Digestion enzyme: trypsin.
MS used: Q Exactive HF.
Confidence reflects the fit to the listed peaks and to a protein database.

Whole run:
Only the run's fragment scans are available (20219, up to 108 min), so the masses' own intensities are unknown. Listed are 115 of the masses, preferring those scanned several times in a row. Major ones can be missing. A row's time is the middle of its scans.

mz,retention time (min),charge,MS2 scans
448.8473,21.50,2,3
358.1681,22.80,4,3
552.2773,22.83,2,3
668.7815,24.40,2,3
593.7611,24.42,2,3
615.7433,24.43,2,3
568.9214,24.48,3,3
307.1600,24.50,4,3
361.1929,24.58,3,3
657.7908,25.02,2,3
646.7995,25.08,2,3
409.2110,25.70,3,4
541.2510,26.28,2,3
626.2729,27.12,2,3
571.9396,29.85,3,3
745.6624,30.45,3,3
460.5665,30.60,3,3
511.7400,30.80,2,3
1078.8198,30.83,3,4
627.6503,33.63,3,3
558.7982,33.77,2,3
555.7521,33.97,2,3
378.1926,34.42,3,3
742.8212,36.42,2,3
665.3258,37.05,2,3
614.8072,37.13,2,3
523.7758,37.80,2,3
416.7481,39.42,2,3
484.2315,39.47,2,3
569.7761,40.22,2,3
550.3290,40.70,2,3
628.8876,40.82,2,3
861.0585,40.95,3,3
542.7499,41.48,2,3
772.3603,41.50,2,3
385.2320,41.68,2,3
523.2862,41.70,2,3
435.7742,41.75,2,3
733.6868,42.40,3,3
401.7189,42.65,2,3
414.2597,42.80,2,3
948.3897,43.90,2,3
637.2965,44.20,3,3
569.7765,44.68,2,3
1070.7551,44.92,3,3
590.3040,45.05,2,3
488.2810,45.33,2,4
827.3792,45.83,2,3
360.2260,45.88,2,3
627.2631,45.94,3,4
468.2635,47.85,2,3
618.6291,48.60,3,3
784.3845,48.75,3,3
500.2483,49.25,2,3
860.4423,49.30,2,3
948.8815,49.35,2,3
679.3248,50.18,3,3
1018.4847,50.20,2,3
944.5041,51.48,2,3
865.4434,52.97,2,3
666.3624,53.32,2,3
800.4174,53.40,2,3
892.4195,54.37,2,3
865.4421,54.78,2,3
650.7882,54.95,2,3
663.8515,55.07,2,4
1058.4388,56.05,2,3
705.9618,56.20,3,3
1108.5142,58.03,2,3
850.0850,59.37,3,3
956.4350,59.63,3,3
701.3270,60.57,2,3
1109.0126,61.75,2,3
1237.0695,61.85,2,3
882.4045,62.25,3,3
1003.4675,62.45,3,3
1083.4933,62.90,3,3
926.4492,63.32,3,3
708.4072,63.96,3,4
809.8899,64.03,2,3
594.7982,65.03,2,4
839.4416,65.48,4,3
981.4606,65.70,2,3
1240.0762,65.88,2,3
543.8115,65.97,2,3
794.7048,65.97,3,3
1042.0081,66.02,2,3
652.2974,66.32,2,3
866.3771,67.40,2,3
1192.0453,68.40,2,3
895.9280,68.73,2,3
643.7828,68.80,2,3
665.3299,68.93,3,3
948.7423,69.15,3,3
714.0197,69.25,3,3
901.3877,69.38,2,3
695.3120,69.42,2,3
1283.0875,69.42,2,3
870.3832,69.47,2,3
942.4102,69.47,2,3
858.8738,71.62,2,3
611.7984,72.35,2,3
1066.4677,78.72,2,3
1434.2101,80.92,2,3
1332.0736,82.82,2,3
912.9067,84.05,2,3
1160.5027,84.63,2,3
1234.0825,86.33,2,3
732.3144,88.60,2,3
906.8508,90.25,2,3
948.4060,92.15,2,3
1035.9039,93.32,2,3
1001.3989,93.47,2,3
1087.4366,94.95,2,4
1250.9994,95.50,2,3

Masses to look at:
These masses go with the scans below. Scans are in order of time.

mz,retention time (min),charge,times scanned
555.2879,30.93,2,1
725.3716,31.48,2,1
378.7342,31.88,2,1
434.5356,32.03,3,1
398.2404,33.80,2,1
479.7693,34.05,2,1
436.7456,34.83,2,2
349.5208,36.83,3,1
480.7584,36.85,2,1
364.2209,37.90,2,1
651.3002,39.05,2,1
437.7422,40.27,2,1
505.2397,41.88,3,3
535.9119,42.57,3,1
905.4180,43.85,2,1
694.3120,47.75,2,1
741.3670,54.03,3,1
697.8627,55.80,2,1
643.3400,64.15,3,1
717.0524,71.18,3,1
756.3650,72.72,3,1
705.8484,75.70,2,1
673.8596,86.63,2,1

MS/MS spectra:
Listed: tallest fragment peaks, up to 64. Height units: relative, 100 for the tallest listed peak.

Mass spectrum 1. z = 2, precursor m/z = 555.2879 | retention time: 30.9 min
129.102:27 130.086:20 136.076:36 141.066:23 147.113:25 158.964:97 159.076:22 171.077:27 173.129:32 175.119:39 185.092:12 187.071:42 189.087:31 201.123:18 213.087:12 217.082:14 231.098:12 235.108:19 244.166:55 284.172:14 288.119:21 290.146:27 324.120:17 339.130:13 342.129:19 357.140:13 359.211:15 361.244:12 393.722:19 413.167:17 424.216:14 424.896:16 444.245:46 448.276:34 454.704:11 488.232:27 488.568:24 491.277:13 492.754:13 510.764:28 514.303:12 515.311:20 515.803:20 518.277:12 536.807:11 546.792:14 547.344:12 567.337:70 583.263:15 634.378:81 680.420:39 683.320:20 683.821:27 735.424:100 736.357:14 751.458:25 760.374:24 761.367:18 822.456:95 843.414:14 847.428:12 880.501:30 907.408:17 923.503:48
Proposed peptide: ADTSTSVSTIK
Probability: 0.99
Peaks accounted for: 129.102 [y1-H2O], 130.086 [y1-NH3], 147.113 [y1], 159.076 [a2], 187.071 [b2], 288.119 [b3], 357.140 [b4-H2O], 359.211 [y7-H2O++], 361.244 [y3], 448.276 [y4], 510.764 [y10-H2O++], 547.344 [y5], 634.378 [y6], 735.424 [y7], 822.456 [y8], 923.503 [y9]
Probable co-eluting peptide: ETEAIGHVVR [z=2] - 175.119 [y1], 231.098 [b2], 567.337 [y5], 680.420 [y6], 751.458 [y7], 880.501 [y8]

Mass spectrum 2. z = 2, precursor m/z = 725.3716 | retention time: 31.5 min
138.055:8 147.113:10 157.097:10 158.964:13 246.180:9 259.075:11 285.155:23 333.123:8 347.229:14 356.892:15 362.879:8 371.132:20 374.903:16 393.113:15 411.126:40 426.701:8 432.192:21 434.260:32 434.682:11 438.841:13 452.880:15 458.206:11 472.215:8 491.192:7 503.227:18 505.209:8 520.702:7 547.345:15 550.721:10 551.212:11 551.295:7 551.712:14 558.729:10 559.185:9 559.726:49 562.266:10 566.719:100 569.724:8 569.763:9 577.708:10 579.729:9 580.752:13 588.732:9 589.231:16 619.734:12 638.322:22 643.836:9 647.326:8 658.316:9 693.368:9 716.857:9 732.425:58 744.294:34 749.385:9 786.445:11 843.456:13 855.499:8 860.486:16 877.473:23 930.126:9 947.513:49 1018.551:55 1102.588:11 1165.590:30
Proposed peptide: VGQM(+15.99)ASQGQLSTVK
Probability: 0.99
Peaks accounted for: 147.113 [y1], 157.097 [b2], 246.180 [y2], 285.155 [b3], 333.123 [internal-GQM(+15.99)], 347.229 [y3], 432.192 [b4], 434.260 [y4], 503.227 [b5], 547.345 [y5], 638.322 [y12-H2O++], 647.326 [y12++], 693.368 [precursor-CH4SO++], 716.857 [precursor-NH3++], 732.425 [y7], 843.456 [y8-NH3], 860.486 [y8], 947.513 [y9], 1018.551 [y10], 1165.590 [y11]

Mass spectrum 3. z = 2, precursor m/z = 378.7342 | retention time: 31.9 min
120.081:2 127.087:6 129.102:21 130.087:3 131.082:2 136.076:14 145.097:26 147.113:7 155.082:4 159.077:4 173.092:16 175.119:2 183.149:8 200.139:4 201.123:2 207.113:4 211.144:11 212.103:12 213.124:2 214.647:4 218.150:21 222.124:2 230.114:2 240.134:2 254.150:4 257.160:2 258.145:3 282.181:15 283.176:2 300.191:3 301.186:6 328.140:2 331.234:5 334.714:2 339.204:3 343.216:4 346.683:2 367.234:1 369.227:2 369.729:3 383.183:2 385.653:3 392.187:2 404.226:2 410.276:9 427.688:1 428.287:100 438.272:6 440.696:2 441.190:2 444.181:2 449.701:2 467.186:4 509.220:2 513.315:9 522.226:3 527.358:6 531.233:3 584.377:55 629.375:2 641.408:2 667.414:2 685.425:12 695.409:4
Proposed peptide: ATGVPLAK
Probability: 0.99
Peaks accounted for: 129.102 [y1-H2O], 130.087 [y1-NH3], 131.082 [internal-TG-CO], 145.097 [a2], 147.113 [y1], 155.082 [b2-H2O], 159.077 [internal-TG], 173.092 [b2], 183.149 [internal-PL-CO], 200.139 [y2-H2O], 201.123 [y2-NH3], 211.144 [internal-PL], 212.103 [b3-H2O], 214.647 [y4++], 218.150 [y2], 230.114 [b3], 240.134 [internal-TGV-H2O], 254.150 [internal-GVP], 258.145 [internal-TGV], 282.181 [internal-PLA], 331.234 [y3], 343.216 [y7++], 367.234 [internal-GVPL], 369.729 [precursor-H2O++], 410.276 [y4-H2O], 428.287 [y4], 527.358 [y5], 584.377 [y6], 667.414 [y7-H2O], 685.425 [y7]

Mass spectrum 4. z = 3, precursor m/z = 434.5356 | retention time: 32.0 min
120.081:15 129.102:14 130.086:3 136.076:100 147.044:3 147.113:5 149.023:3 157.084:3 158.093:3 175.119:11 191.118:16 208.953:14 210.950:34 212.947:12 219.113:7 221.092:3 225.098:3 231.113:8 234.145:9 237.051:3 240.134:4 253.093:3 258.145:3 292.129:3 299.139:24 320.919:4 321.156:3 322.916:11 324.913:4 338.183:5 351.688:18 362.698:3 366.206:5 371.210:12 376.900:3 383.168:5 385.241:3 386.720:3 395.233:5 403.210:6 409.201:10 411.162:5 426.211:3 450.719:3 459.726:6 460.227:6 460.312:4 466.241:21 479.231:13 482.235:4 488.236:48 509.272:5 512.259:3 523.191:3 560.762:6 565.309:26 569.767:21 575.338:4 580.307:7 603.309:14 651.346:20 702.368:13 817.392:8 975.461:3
Proposed peptide: YYGTDHVQYR
Probability: 0.99
Peaks accounted for: 136.076 [immonium Y], 158.093 [y1-NH3], 175.119 [y1], 221.092 [internal-YG], 225.098 [internal-DH-CO], 253.093 [internal-DH], 292.129 [internal-QY], 299.139 [a2], 321.156 [y2-NH3], 338.183 [y2], 351.688 [y5++], 409.201 [y6++], 411.162 [internal-GTDH], 450.719 [y7-H2O++], 459.726 [y7++], 460.227 [y7++ M+1], 466.241 [y3], 479.231 [y8-H2O++], 488.236 [y8++], 560.762 [y9-H2O++], 565.309 [y4], 569.767 [y9++], 702.368 [y5], 817.392 [y6], 975.461 [y8]

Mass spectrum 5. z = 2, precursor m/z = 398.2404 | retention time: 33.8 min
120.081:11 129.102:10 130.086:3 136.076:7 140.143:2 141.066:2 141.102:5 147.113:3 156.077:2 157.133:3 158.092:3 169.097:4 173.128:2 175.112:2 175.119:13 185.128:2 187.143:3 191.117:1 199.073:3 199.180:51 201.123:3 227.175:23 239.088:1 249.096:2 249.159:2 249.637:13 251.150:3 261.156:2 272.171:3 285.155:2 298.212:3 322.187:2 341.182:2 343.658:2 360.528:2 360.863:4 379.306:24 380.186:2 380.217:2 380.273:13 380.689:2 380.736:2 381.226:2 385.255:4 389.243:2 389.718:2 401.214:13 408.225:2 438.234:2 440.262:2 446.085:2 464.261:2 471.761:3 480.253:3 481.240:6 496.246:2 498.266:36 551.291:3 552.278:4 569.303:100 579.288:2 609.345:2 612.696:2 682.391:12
Proposed peptide: LLEPAPR
Probability: 0.70
Peaks accounted for: 141.102 [internal-PA-CO], 158.092 [y1-NH3], 169.097 [internal-PA], 175.119 [y1], 199.180 [a2], 227.175 [b2], 272.171 [y2], 285.155 [y5++], 440.262 [y4], 551.291 [y5-H2O], 552.278 [y5-NH3], 569.303 [y5], 682.391 [y6]

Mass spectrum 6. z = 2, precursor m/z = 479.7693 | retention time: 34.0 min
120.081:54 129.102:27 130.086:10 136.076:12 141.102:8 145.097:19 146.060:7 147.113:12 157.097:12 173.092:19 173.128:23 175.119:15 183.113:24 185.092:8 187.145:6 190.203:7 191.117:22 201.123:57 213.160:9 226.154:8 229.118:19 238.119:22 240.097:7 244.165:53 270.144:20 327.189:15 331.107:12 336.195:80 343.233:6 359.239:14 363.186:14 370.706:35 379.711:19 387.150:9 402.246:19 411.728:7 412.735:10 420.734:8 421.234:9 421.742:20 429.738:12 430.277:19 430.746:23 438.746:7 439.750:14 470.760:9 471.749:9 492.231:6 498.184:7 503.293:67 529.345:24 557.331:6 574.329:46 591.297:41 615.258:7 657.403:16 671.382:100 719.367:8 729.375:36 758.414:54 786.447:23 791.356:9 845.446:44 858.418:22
Proposed peptide: TAEQVAALR
Probability: 0.90
Peaks accounted for: 145.097 [a2], 173.092 [b2], 175.119 [y1], 359.239 [y3], 420.734 [y8-NH3++], 430.277 [y4], 470.760 [precursor-H2O++], 529.345 [y5], 657.403 [y6], 786.447 [y7]

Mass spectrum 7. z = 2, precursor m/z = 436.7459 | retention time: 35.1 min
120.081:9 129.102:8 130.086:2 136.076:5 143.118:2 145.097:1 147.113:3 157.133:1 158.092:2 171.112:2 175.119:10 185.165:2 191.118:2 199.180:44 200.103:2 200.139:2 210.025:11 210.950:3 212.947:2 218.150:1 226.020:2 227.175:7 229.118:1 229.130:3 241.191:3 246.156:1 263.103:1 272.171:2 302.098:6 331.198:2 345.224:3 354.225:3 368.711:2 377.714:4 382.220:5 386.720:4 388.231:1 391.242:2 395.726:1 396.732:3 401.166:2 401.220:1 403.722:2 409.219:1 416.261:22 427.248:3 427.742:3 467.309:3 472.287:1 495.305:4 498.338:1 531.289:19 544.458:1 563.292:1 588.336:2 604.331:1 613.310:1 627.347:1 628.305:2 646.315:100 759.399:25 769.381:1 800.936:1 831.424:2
Proposed peptide: IIDDAVAR
Probability: 0.99
Peaks accounted for: 143.118 [internal-AV-CO], 158.092 [y1-NH3], 171.112 [internal-AV], 175.119 [y1], 199.180 [a2], 227.175 [b2], 229.118 [internal-ID], 229.130 [y2-NH3], 246.156 [y2], 302.098 [internal-DDA], 345.224 [y3], 401.166 [internal-DDAV], 416.261 [y4], 427.742 [precursor-H2O++], 531.289 [y5], 628.305 [y6-H2O], 646.315 [y6], 759.399 [y7]

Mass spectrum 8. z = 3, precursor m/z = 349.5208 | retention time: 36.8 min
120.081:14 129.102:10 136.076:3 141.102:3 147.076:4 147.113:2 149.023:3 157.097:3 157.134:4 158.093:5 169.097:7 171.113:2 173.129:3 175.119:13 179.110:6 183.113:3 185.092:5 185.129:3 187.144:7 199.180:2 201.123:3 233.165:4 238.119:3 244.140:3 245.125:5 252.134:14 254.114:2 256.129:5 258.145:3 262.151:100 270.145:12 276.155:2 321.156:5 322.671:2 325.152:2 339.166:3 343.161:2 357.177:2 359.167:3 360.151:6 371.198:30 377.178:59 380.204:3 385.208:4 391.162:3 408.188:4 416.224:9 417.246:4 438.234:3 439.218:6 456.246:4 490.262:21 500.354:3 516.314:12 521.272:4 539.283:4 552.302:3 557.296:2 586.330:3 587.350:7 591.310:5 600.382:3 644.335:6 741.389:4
Proposed peptide: LSSPATLN(+0.98)SR
Probability: 0.99
Peaks accounted for: 141.102 [internal-PA-CO], 157.097 [internal-SP-CO], 158.093 [y1-NH3], 169.097 [internal-PA], 173.129 [a2], 175.119 [y1], 183.113 [b2-H2O], 185.092 [internal-SP], 201.123 [b2], 238.119 [internal-SPA-H2O], 244.140 [y2-H2O], 245.125 [y2-NH3], 256.129 [internal-SPA], 262.151 [y2], 270.145 [b3-H2O], 322.671 [y6-H2O++], 343.161 [internal-SSPA], 357.177 [internal-SPAT], 359.167 [y3-H2O], 360.151 [y3-NH3], 371.198 [y7-H2O++], 377.178 [y3], 380.204 [y7++], 385.208 [b4], 438.234 [b5-H2O], 456.246 [b5], 490.262 [y4], 539.283 [b6-H2O], 557.296 [b6], 591.310 [y5], 644.335 [y6-H2O], 741.389 [y7-H2O]

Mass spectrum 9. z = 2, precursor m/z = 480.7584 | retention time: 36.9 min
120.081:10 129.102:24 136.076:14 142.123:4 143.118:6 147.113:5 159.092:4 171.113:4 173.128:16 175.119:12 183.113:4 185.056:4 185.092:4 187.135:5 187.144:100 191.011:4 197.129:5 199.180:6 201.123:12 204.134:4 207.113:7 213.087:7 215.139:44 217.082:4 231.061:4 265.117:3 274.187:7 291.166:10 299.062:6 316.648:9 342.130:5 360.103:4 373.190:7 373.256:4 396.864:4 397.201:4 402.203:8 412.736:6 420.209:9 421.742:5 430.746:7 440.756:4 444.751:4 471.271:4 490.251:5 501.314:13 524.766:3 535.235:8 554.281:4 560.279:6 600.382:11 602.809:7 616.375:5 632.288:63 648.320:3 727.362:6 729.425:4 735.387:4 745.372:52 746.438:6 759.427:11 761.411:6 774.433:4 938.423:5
Proposed peptide: TILPDESGK isolated at M+1
Probability: 0.99
Peaks accounted for: 129.102 [y1-H2O], 147.113 [y1], 185.092 [internal-PD-CO], 187.144 [a2], 197.129 [b2-H2O], 204.134 [y2], 213.087 [internal-PD], 215.139 [b2], 217.082 [internal-ES], 291.166 [y3], 316.648 [y6++], 342.130 [internal-PDE], 373.190 [y7++], 420.209 [y4], 535.235 [y5], 632.288 [y6], 727.362 [y7-H2O], 745.372 [y7]

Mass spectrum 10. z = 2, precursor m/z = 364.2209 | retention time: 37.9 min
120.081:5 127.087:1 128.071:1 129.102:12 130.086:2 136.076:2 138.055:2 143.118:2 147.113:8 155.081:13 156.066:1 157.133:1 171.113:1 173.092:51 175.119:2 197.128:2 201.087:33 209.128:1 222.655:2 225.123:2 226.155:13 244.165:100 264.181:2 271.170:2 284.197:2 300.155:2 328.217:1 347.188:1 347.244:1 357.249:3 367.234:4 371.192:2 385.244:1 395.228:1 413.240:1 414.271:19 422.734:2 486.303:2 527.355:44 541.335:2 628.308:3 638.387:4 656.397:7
Proposed peptide: AELGIPK
Probability: 0.99
Peaks accounted for: 129.102 [y1-H2O], 130.086 [y1-NH3], 143.118 [internal-LG-CO], 147.113 [y1], 171.113 [internal-LG], 173.092 [a2], 201.087 [b2], 226.155 [y2-H2O], 244.165 [y2], 264.181 [y5++], 284.197 [internal-LGI], 300.155 [internal-ELG], 357.249 [y3], 371.192 [b4], 413.240 [internal-ELGI], 414.271 [y4], 527.355 [y5], 638.387 [y6-H2O], 656.397 [y6]

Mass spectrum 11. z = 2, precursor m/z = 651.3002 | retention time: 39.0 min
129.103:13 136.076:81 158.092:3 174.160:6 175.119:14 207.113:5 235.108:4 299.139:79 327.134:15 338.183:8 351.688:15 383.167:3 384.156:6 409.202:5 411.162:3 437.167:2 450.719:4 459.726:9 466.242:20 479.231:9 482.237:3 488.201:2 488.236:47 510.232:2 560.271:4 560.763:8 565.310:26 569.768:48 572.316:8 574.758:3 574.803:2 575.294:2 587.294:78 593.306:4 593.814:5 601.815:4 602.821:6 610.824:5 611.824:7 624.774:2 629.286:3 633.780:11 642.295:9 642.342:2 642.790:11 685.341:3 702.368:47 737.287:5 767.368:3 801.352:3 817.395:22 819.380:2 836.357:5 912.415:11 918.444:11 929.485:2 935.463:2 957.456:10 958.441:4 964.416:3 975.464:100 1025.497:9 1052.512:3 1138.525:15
Same neutral mass as scan 4, at another charge, but 7 min later. The peaks in common include that scan's y5, y5++, y6, y6++, y7++, y8, y8++ and y9++.
Proposed peptide: YYGTDHVQYR
Probability: 0.99
Peaks accounted for: 136.076 [immonium Y], 158.092 [y1-NH3], 175.119 [y1], 299.139 [a2], 327.134 [b2], 338.183 [y2], 351.688 [y5++], 384.156 [b3], 409.202 [y6++], 411.162 [internal-GTDH], 437.167 [internal-YGTD], 450.719 [y7-H2O++], 459.726 [y7++], 466.242 [y3], 479.231 [y8-H2O++], 488.236 [y8++], 560.763 [y9-H2O++], 565.310 [y4], 569.768 [y9++], 642.295 [precursor-H2O++], 642.790 [precursor-NH3++], 685.341 [y5-NH3], 702.368 [y5], 737.287 [b6], 817.395 [y6], 836.357 [b7], 918.444 [y7], 957.456 [y8-H2O], 958.441 [y8-NH3], 964.416 [b8], 975.464 [y8], 1138.525 [y9]

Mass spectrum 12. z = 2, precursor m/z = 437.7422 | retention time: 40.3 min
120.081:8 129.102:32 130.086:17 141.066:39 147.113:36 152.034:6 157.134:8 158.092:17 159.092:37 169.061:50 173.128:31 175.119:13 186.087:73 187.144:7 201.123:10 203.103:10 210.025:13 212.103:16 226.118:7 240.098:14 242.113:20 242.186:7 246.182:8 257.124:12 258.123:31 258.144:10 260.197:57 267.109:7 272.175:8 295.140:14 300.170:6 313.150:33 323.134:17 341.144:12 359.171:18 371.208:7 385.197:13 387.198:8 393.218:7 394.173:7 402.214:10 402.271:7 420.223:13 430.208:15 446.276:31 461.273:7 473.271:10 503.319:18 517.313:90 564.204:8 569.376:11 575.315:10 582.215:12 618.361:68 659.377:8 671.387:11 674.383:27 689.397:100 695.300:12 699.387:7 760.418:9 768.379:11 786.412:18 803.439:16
Proposed peptide: ANATAWLK
Probability: 0.99
Peaks accounted for: 129.102 [y1-H2O], 130.086 [y1-NH3], 147.113 [y1], 158.092 [a2], 159.092 [immonium W], 169.061 [b2-NH3], 186.087 [b2], 240.098 [b3-NH3], 242.186 [y2-H2O], 257.124 [b3], 258.123 [internal-AW], 260.197 [y2], 272.175 [internal-WL-CO], 300.170 [internal-WL], 341.144 [b4-NH3], 359.171 [internal-TAW], 371.208 [internal-AWL], 393.218 [y7-H2O++], 430.208 [internal-ATAW], 446.276 [y3], 517.313 [y4], 618.361 [y5], 671.387 [y6-H2O], 689.397 [y6], 786.412 [y7-NH3], 803.439 [y7]
Probable co-eluting peptide: EHEGEIITGVVK [z=3] - 246.182 [y2], 267.109 [b2], 402.271 [y4], 503.319 [y5], 582.215 [b5], 695.300 [b6]

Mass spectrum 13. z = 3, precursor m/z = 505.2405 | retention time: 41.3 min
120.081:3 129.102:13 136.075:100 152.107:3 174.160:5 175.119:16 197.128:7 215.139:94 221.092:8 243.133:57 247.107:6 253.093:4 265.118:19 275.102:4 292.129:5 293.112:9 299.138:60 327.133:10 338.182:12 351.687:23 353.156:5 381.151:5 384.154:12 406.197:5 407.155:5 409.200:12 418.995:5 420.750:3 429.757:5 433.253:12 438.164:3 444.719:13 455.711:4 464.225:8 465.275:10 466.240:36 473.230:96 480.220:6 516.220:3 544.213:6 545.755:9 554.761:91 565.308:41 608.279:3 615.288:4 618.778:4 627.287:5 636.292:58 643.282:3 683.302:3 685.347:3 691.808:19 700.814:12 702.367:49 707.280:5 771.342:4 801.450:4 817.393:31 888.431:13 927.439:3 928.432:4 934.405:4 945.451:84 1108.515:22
Proposed peptide: LEYYGADHVQYR
Probability: 0.99
Peaks accounted for: 136.075 [immonium Y], 175.119 [y1], 215.139 [a2], 221.092 [internal-YG], 243.133 [b2], 253.093 [internal-DH], 265.118 [internal-EY-CO], 275.102 [internal-EY-H2O], 292.129 [internal-QY], 293.112 [internal-EY], 299.138 [internal-YY-CO], 327.133 [internal-YY], 338.182 [y2], 351.687 [y5++], 381.151 [internal-GADH], 384.154 [internal-YYG], 406.197 [b3], 407.155 [internal-YGAD], 409.200 [y6++], 444.719 [y7++], 464.225 [y8-H2O++], 466.240 [y3], 473.230 [y8++], 480.220 [internal-DHVQ], 545.755 [y9-H2O++], 554.761 [y9++], 565.308 [y4], 627.287 [y10-H2O++], 636.292 [y10++], 685.347 [y5-NH3], 691.808 [y11-H2O++], 700.814 [y11++], 702.367 [y5], 817.393 [y6], 888.431 [y7], 927.439 [y8-H2O], 928.432 [y8-NH3], 945.451 [y8], 1108.515 [y9]

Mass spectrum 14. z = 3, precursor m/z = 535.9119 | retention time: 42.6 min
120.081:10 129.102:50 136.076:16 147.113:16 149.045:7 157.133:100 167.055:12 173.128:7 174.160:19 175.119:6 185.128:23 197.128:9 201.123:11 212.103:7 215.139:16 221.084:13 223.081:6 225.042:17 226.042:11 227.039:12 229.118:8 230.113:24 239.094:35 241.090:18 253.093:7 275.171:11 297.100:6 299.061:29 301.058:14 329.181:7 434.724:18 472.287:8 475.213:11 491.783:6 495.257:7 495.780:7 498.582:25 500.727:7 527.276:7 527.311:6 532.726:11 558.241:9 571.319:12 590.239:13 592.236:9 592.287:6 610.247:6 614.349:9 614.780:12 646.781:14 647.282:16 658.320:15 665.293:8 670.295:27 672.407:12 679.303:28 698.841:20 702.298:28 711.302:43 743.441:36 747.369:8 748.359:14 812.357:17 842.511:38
Proposed peptide: AIELDDHFENM(+15.99)GAK
Probability: 0.99
Peaks accounted for: 120.081 [immonium F], 129.102 [y1-H2O], 147.113 [y1], 157.133 [a2], 185.128 [b2], 201.123 [y2-NH3], 275.171 [y3], 475.213 [y8++], 500.727 [y9-CH4SO++], 532.726 [y9++], 558.241 [y10-CH4SO++], 590.239 [y10++], 614.780 [y11-CH4SO++], 646.781 [y11++], 647.282 [y6-H2O], 665.293 [y6], 679.303 [y12-CH4SO++], 702.298 [y12-H2O++], 711.302 [y12++], 748.359 [y7-CH4SO], 812.357 [y7]

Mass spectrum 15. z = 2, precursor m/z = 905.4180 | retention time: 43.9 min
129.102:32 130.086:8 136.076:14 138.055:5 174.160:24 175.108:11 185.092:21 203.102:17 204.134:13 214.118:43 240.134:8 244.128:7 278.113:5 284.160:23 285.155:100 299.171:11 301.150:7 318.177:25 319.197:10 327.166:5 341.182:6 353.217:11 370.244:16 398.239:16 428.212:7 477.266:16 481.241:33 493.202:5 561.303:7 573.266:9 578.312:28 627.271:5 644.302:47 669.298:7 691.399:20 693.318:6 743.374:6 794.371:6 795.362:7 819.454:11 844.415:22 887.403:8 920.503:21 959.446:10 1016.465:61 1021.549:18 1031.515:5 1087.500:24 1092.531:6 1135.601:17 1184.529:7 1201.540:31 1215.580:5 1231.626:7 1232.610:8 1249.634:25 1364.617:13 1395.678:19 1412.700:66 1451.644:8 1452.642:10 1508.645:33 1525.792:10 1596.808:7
Proposed peptide: TTVGSYNAGDTVYYNGK
Probability: 0.99
Peaks accounted for: 129.102 [y1-H2O], 130.086 [y1-NH3], 136.076 [immonium Y], 175.108 [a2], 185.092 [b2-H2O], 203.102 [b2], 204.134 [y2], 244.128 [internal-VGS], 278.113 [internal-YN], 284.160 [b3-H2O], 301.150 [y3-NH3], 318.177 [y3], 341.182 [b4-H2O], 428.212 [b5-H2O], 481.241 [y4], 627.271 [y5-NH3], 644.302 [y5], 743.374 [y6], 794.371 [b8], 795.362 [y15-H2O++], 844.415 [y7], 959.446 [y8], 1016.465 [y9], 1087.500 [y10], 1184.529 [y11-NH3], 1201.540 [y11], 1364.617 [y12], 1451.644 [y13], 1452.642 [y13 M+1], 1508.645 [y14]

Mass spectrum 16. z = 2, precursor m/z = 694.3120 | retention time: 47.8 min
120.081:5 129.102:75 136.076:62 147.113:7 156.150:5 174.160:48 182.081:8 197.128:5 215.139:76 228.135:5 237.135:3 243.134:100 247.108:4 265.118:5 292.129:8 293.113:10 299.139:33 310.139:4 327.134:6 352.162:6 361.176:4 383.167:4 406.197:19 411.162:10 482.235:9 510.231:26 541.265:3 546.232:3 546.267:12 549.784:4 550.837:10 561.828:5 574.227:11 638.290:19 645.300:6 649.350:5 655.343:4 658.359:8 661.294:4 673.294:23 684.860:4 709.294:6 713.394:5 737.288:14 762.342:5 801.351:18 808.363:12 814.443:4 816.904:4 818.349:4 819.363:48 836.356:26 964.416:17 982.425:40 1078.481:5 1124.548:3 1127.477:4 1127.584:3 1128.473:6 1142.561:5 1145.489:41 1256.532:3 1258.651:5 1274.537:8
Proposed peptide: LEYYGTDHVQY
Probability: 0.99
Peaks accounted for: 136.076 [immonium Y], 182.081 [y1], 215.139 [a2], 228.135 [internal-VQ], 237.135 [internal-HV], 243.134 [b2], 292.129 [y2-H2O], 293.113 [y2-NH3], 299.139 [internal-YY-CO], 310.139 [y2], 327.134 [internal-YY], 352.162 [internal-DHV], 406.197 [b3], 411.162 [internal-GTDH], 546.267 [y4], 661.294 [y5], 762.342 [y6], 801.351 [y7-H2O], 819.363 [y7], 964.416 [y8-H2O], 982.425 [y8], 1078.481 [b9], 1127.477 [y9-H2O], 1128.473 [y9-NH3], 1145.489 [y9], 1256.532 [y10-H2O], 1274.537 [y10]

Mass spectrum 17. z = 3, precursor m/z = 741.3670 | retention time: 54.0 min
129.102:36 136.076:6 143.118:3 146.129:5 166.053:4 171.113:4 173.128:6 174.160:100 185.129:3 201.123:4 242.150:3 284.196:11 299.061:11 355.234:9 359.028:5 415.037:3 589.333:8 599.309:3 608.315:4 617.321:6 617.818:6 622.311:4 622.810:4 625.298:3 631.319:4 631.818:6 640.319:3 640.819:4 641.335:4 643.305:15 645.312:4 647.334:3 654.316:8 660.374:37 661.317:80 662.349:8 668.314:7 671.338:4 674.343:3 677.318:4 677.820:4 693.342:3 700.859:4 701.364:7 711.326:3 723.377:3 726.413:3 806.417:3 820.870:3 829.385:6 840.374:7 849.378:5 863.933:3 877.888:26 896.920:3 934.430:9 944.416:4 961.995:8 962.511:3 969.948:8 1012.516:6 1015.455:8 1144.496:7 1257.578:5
Proposed peptide: GIIALGGGYYLEADHQSSQSR
Probability: 0.99
Peaks accounted for: 136.076 [immonium Y], 143.118 [a2], 171.113 [b2], 242.150 [internal-ALG], 284.196 [b3], 355.234 [b4], 820.870 [y14++], 829.385 [y7], 840.374 [y15-H2O++], 849.378 [y15++], 877.888 [y16++], 934.430 [y17++], 944.416 [y8], 969.948 [y18++], 1015.455 [y9], 1144.496 [y10], 1257.578 [y11]

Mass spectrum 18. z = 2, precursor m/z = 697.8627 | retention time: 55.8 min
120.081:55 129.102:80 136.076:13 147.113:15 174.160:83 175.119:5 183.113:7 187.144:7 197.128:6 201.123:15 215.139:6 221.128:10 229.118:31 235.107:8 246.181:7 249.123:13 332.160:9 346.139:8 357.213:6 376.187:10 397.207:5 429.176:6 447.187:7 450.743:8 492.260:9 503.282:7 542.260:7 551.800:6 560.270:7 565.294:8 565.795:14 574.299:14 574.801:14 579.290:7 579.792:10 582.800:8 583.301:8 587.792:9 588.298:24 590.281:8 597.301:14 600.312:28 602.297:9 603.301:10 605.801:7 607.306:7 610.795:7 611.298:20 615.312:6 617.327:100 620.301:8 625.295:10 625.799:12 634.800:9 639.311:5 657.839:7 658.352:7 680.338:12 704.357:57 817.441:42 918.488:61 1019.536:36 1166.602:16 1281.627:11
Proposed peptide: LDFTTLSNEQVK
Probability: 0.99
Peaks accounted for: 120.081 [immonium F], 129.102 [y1-H2O], 147.113 [y1], 187.144 [internal-TL-CO], 197.128 [internal-TL-H2O], 201.123 [a2], 215.139 [internal-TL], 221.128 [internal-FT-CO], 229.118 [b2], 246.181 [y2], 249.123 [internal-FT], 357.213 [y3-NH3], 376.187 [b3], 450.743 [y8-H2O++], 503.282 [y4], 560.270 [b5-H2O], 574.801 [y10-H2O++], 617.327 [y5], 704.357 [y6], 817.441 [y7], 918.488 [y8], 1019.536 [y9], 1166.602 [y10], 1281.627 [y11]

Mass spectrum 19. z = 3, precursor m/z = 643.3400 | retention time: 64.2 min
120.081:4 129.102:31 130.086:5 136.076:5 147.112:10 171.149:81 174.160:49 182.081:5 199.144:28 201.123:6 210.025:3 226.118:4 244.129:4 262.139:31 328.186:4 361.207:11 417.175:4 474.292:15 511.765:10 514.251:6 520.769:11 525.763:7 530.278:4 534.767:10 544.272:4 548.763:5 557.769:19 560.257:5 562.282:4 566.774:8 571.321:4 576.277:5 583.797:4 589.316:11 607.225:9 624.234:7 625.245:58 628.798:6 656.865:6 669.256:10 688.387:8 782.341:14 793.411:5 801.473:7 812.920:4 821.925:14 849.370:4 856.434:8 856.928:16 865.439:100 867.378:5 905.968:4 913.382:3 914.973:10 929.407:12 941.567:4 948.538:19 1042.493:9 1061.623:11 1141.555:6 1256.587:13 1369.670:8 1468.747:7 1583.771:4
Proposed peptide: VVSGGTDNHLFLVDLVDK
Probability: 0.99
Peaks accounted for: 120.081 [immonium F], 129.102 [y1-H2O], 130.086 [y1-NH3], 147.112 [y1], 171.149 [a2], 199.144 [b2], 244.129 [y2-H2O], 262.139 [y2], 328.186 [internal-LVD], 361.207 [y3], 474.292 [y4], 589.316 [y5], 656.865 [y11++], 688.387 [y6], 793.411 [y14++], 801.473 [y7], 812.920 [y15-H2O++], 821.925 [y15++], 856.434 [y16-H2O++], 856.928 [y16-NH3++], 865.439 [y16++], 905.968 [y17-H2O++], 914.973 [y17++], 948.538 [y8], 1061.623 [y9]

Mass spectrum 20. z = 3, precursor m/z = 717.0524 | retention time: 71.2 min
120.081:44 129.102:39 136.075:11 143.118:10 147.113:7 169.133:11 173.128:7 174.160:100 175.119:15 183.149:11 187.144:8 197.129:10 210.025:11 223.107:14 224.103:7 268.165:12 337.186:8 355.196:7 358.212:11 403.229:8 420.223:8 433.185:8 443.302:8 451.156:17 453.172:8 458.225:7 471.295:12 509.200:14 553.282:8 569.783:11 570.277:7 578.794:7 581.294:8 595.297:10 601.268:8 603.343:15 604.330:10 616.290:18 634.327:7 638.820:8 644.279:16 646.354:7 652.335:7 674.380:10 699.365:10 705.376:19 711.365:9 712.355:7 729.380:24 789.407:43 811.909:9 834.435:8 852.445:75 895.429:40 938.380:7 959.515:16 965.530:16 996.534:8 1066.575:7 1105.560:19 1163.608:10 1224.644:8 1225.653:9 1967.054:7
Proposed peptide: LSQETGIPVASTIFTDSLAAK
Probability: 0.99
Peaks accounted for: 120.081 [immonium F], 129.102 [y1-H2O], 147.113 [y1], 173.128 [a2], 268.165 [internal-GIP], 355.196 [internal-PVAS], 458.225 [b4], 471.295 [y5-H2O], 604.330 [y6], 616.290 [b6], 705.376 [y7], 712.355 [b7-NH3], 729.380 [b7], 834.435 [y8-H2O], 852.445 [y8], 965.530 [y9], 996.534 [b10], 1066.575 [y10], 1224.644 [y12], 1225.653 [y12 M+1]

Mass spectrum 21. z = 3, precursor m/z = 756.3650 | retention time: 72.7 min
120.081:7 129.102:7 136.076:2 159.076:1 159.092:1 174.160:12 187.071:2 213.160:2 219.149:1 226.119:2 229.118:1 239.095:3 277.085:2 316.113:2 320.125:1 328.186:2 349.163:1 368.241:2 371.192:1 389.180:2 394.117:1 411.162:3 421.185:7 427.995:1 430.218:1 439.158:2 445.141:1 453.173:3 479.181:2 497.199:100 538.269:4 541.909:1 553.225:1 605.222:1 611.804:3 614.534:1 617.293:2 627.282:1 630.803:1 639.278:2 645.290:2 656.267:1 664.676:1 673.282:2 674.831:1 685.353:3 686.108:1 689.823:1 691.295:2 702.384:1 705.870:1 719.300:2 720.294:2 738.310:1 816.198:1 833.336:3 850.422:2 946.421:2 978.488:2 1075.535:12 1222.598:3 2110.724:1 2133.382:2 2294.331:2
Proposed peptide: DAEM(+15.99)AALDIVFPQYGFAQHK
Probability: 0.90
Peaks accounted for: 120.081 [immonium F], 129.102 [y1-H2O], 136.076 [immonium Y], 159.076 [a2], 187.071 [b2], 316.113 [b3], 445.141 [b4-H2O], 538.269 [y9++], 605.222 [b6], 611.804 [y10++], 833.336 [b8], 850.422 [y7], 946.421 [b9], 978.488 [y8], 1075.535 [y9], 1222.598 [y10]

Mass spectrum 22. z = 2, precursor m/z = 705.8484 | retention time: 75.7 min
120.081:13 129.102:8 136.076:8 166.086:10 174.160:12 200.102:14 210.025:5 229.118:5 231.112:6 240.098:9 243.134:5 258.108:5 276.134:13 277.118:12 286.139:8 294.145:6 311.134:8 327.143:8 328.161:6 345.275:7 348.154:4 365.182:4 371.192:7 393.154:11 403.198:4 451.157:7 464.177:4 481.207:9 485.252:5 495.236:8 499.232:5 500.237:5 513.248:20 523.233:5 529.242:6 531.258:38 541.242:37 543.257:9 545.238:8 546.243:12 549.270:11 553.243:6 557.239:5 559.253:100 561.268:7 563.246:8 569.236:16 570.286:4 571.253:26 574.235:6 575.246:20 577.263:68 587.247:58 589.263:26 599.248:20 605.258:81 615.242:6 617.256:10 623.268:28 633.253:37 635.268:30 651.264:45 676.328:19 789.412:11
Proposed peptide: IDGYQVLEQAQF
Probability: 0.99
Peaks accounted for: 120.081 [immonium F], 136.076 [immonium Y], 166.086 [y1], 229.118 [b2], 276.134 [y2-H2O], 277.118 [y2-NH3], 286.139 [b3], 294.145 [y2], 328.161 [internal-QAQ], 348.154 [y3-NH3], 365.182 [y3], 371.192 [internal-LEQ], 464.177 [internal-DGYQ], 549.270 [a5], 559.253 [b5-H2O], 577.263 [b5], 605.258 [y5-NH3], 676.328 [b6], 789.412 [b7]

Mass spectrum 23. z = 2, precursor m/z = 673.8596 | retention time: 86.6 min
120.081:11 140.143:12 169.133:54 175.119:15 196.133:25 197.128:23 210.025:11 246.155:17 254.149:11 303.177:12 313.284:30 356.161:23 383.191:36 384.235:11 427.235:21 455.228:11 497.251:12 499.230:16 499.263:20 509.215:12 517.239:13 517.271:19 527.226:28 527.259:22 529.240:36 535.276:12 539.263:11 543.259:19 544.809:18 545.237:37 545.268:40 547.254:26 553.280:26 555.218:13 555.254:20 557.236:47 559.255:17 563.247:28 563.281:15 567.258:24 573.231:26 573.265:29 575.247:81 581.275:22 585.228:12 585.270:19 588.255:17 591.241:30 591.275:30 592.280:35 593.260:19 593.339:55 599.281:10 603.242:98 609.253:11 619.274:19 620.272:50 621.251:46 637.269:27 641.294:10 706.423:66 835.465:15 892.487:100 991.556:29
Proposed peptide: (-17.03)-QFPVGEIYALAR
Probability: 0.99
Peaks accounted for: 120.081 [immonium F], 175.119 [y1], 246.155 [y2], 254.149 [internal-PVG], 356.161 [b3], 383.191 [internal-PVGE], 427.235 [a4], 455.228 [b4], 544.809 [y10++], 593.339 [y5], 641.294 [b6], 706.423 [y6], 835.465 [y7], 892.487 [y8], 991.556 [y9]

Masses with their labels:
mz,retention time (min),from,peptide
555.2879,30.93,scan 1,ADTSTSVSTIK
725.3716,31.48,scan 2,VGQM(+15.99)ASQGQLSTVK
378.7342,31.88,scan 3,ATGVPLAK
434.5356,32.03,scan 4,YYGTDHVQYR
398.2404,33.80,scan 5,LLEPAPR (uncertain)
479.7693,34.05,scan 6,TAEQVAALR
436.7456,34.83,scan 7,IIDDAVAR
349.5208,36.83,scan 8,LSSPATLN(+0.98)SR
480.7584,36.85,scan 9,TILPDESGK isolated at M+1
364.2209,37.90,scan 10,AELGIPK
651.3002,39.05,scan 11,YYGTDHVQYR
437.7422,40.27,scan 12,ANATAWLK
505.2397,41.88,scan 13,LEYYGADHVQYR
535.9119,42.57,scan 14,AIELDDHFENM(+15.99)GAK
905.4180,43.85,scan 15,TTVGSYNAGDTVYYNGK
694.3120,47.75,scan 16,LEYYGTDHVQY
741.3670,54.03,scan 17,GIIALGGGYYLEADHQSSQSR
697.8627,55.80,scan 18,LDFTTLSNEQVK
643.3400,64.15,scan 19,VVSGGTDNHLFLVDLVDK
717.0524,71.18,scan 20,LSQETGIPVASTIFTDSLAAK
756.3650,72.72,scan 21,DAEM(+15.99)AALDIVFPQYGFAQHK
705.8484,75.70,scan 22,IDGYQVLEQAQF
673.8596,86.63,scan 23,(-17.03)-QFPVGEIYALAR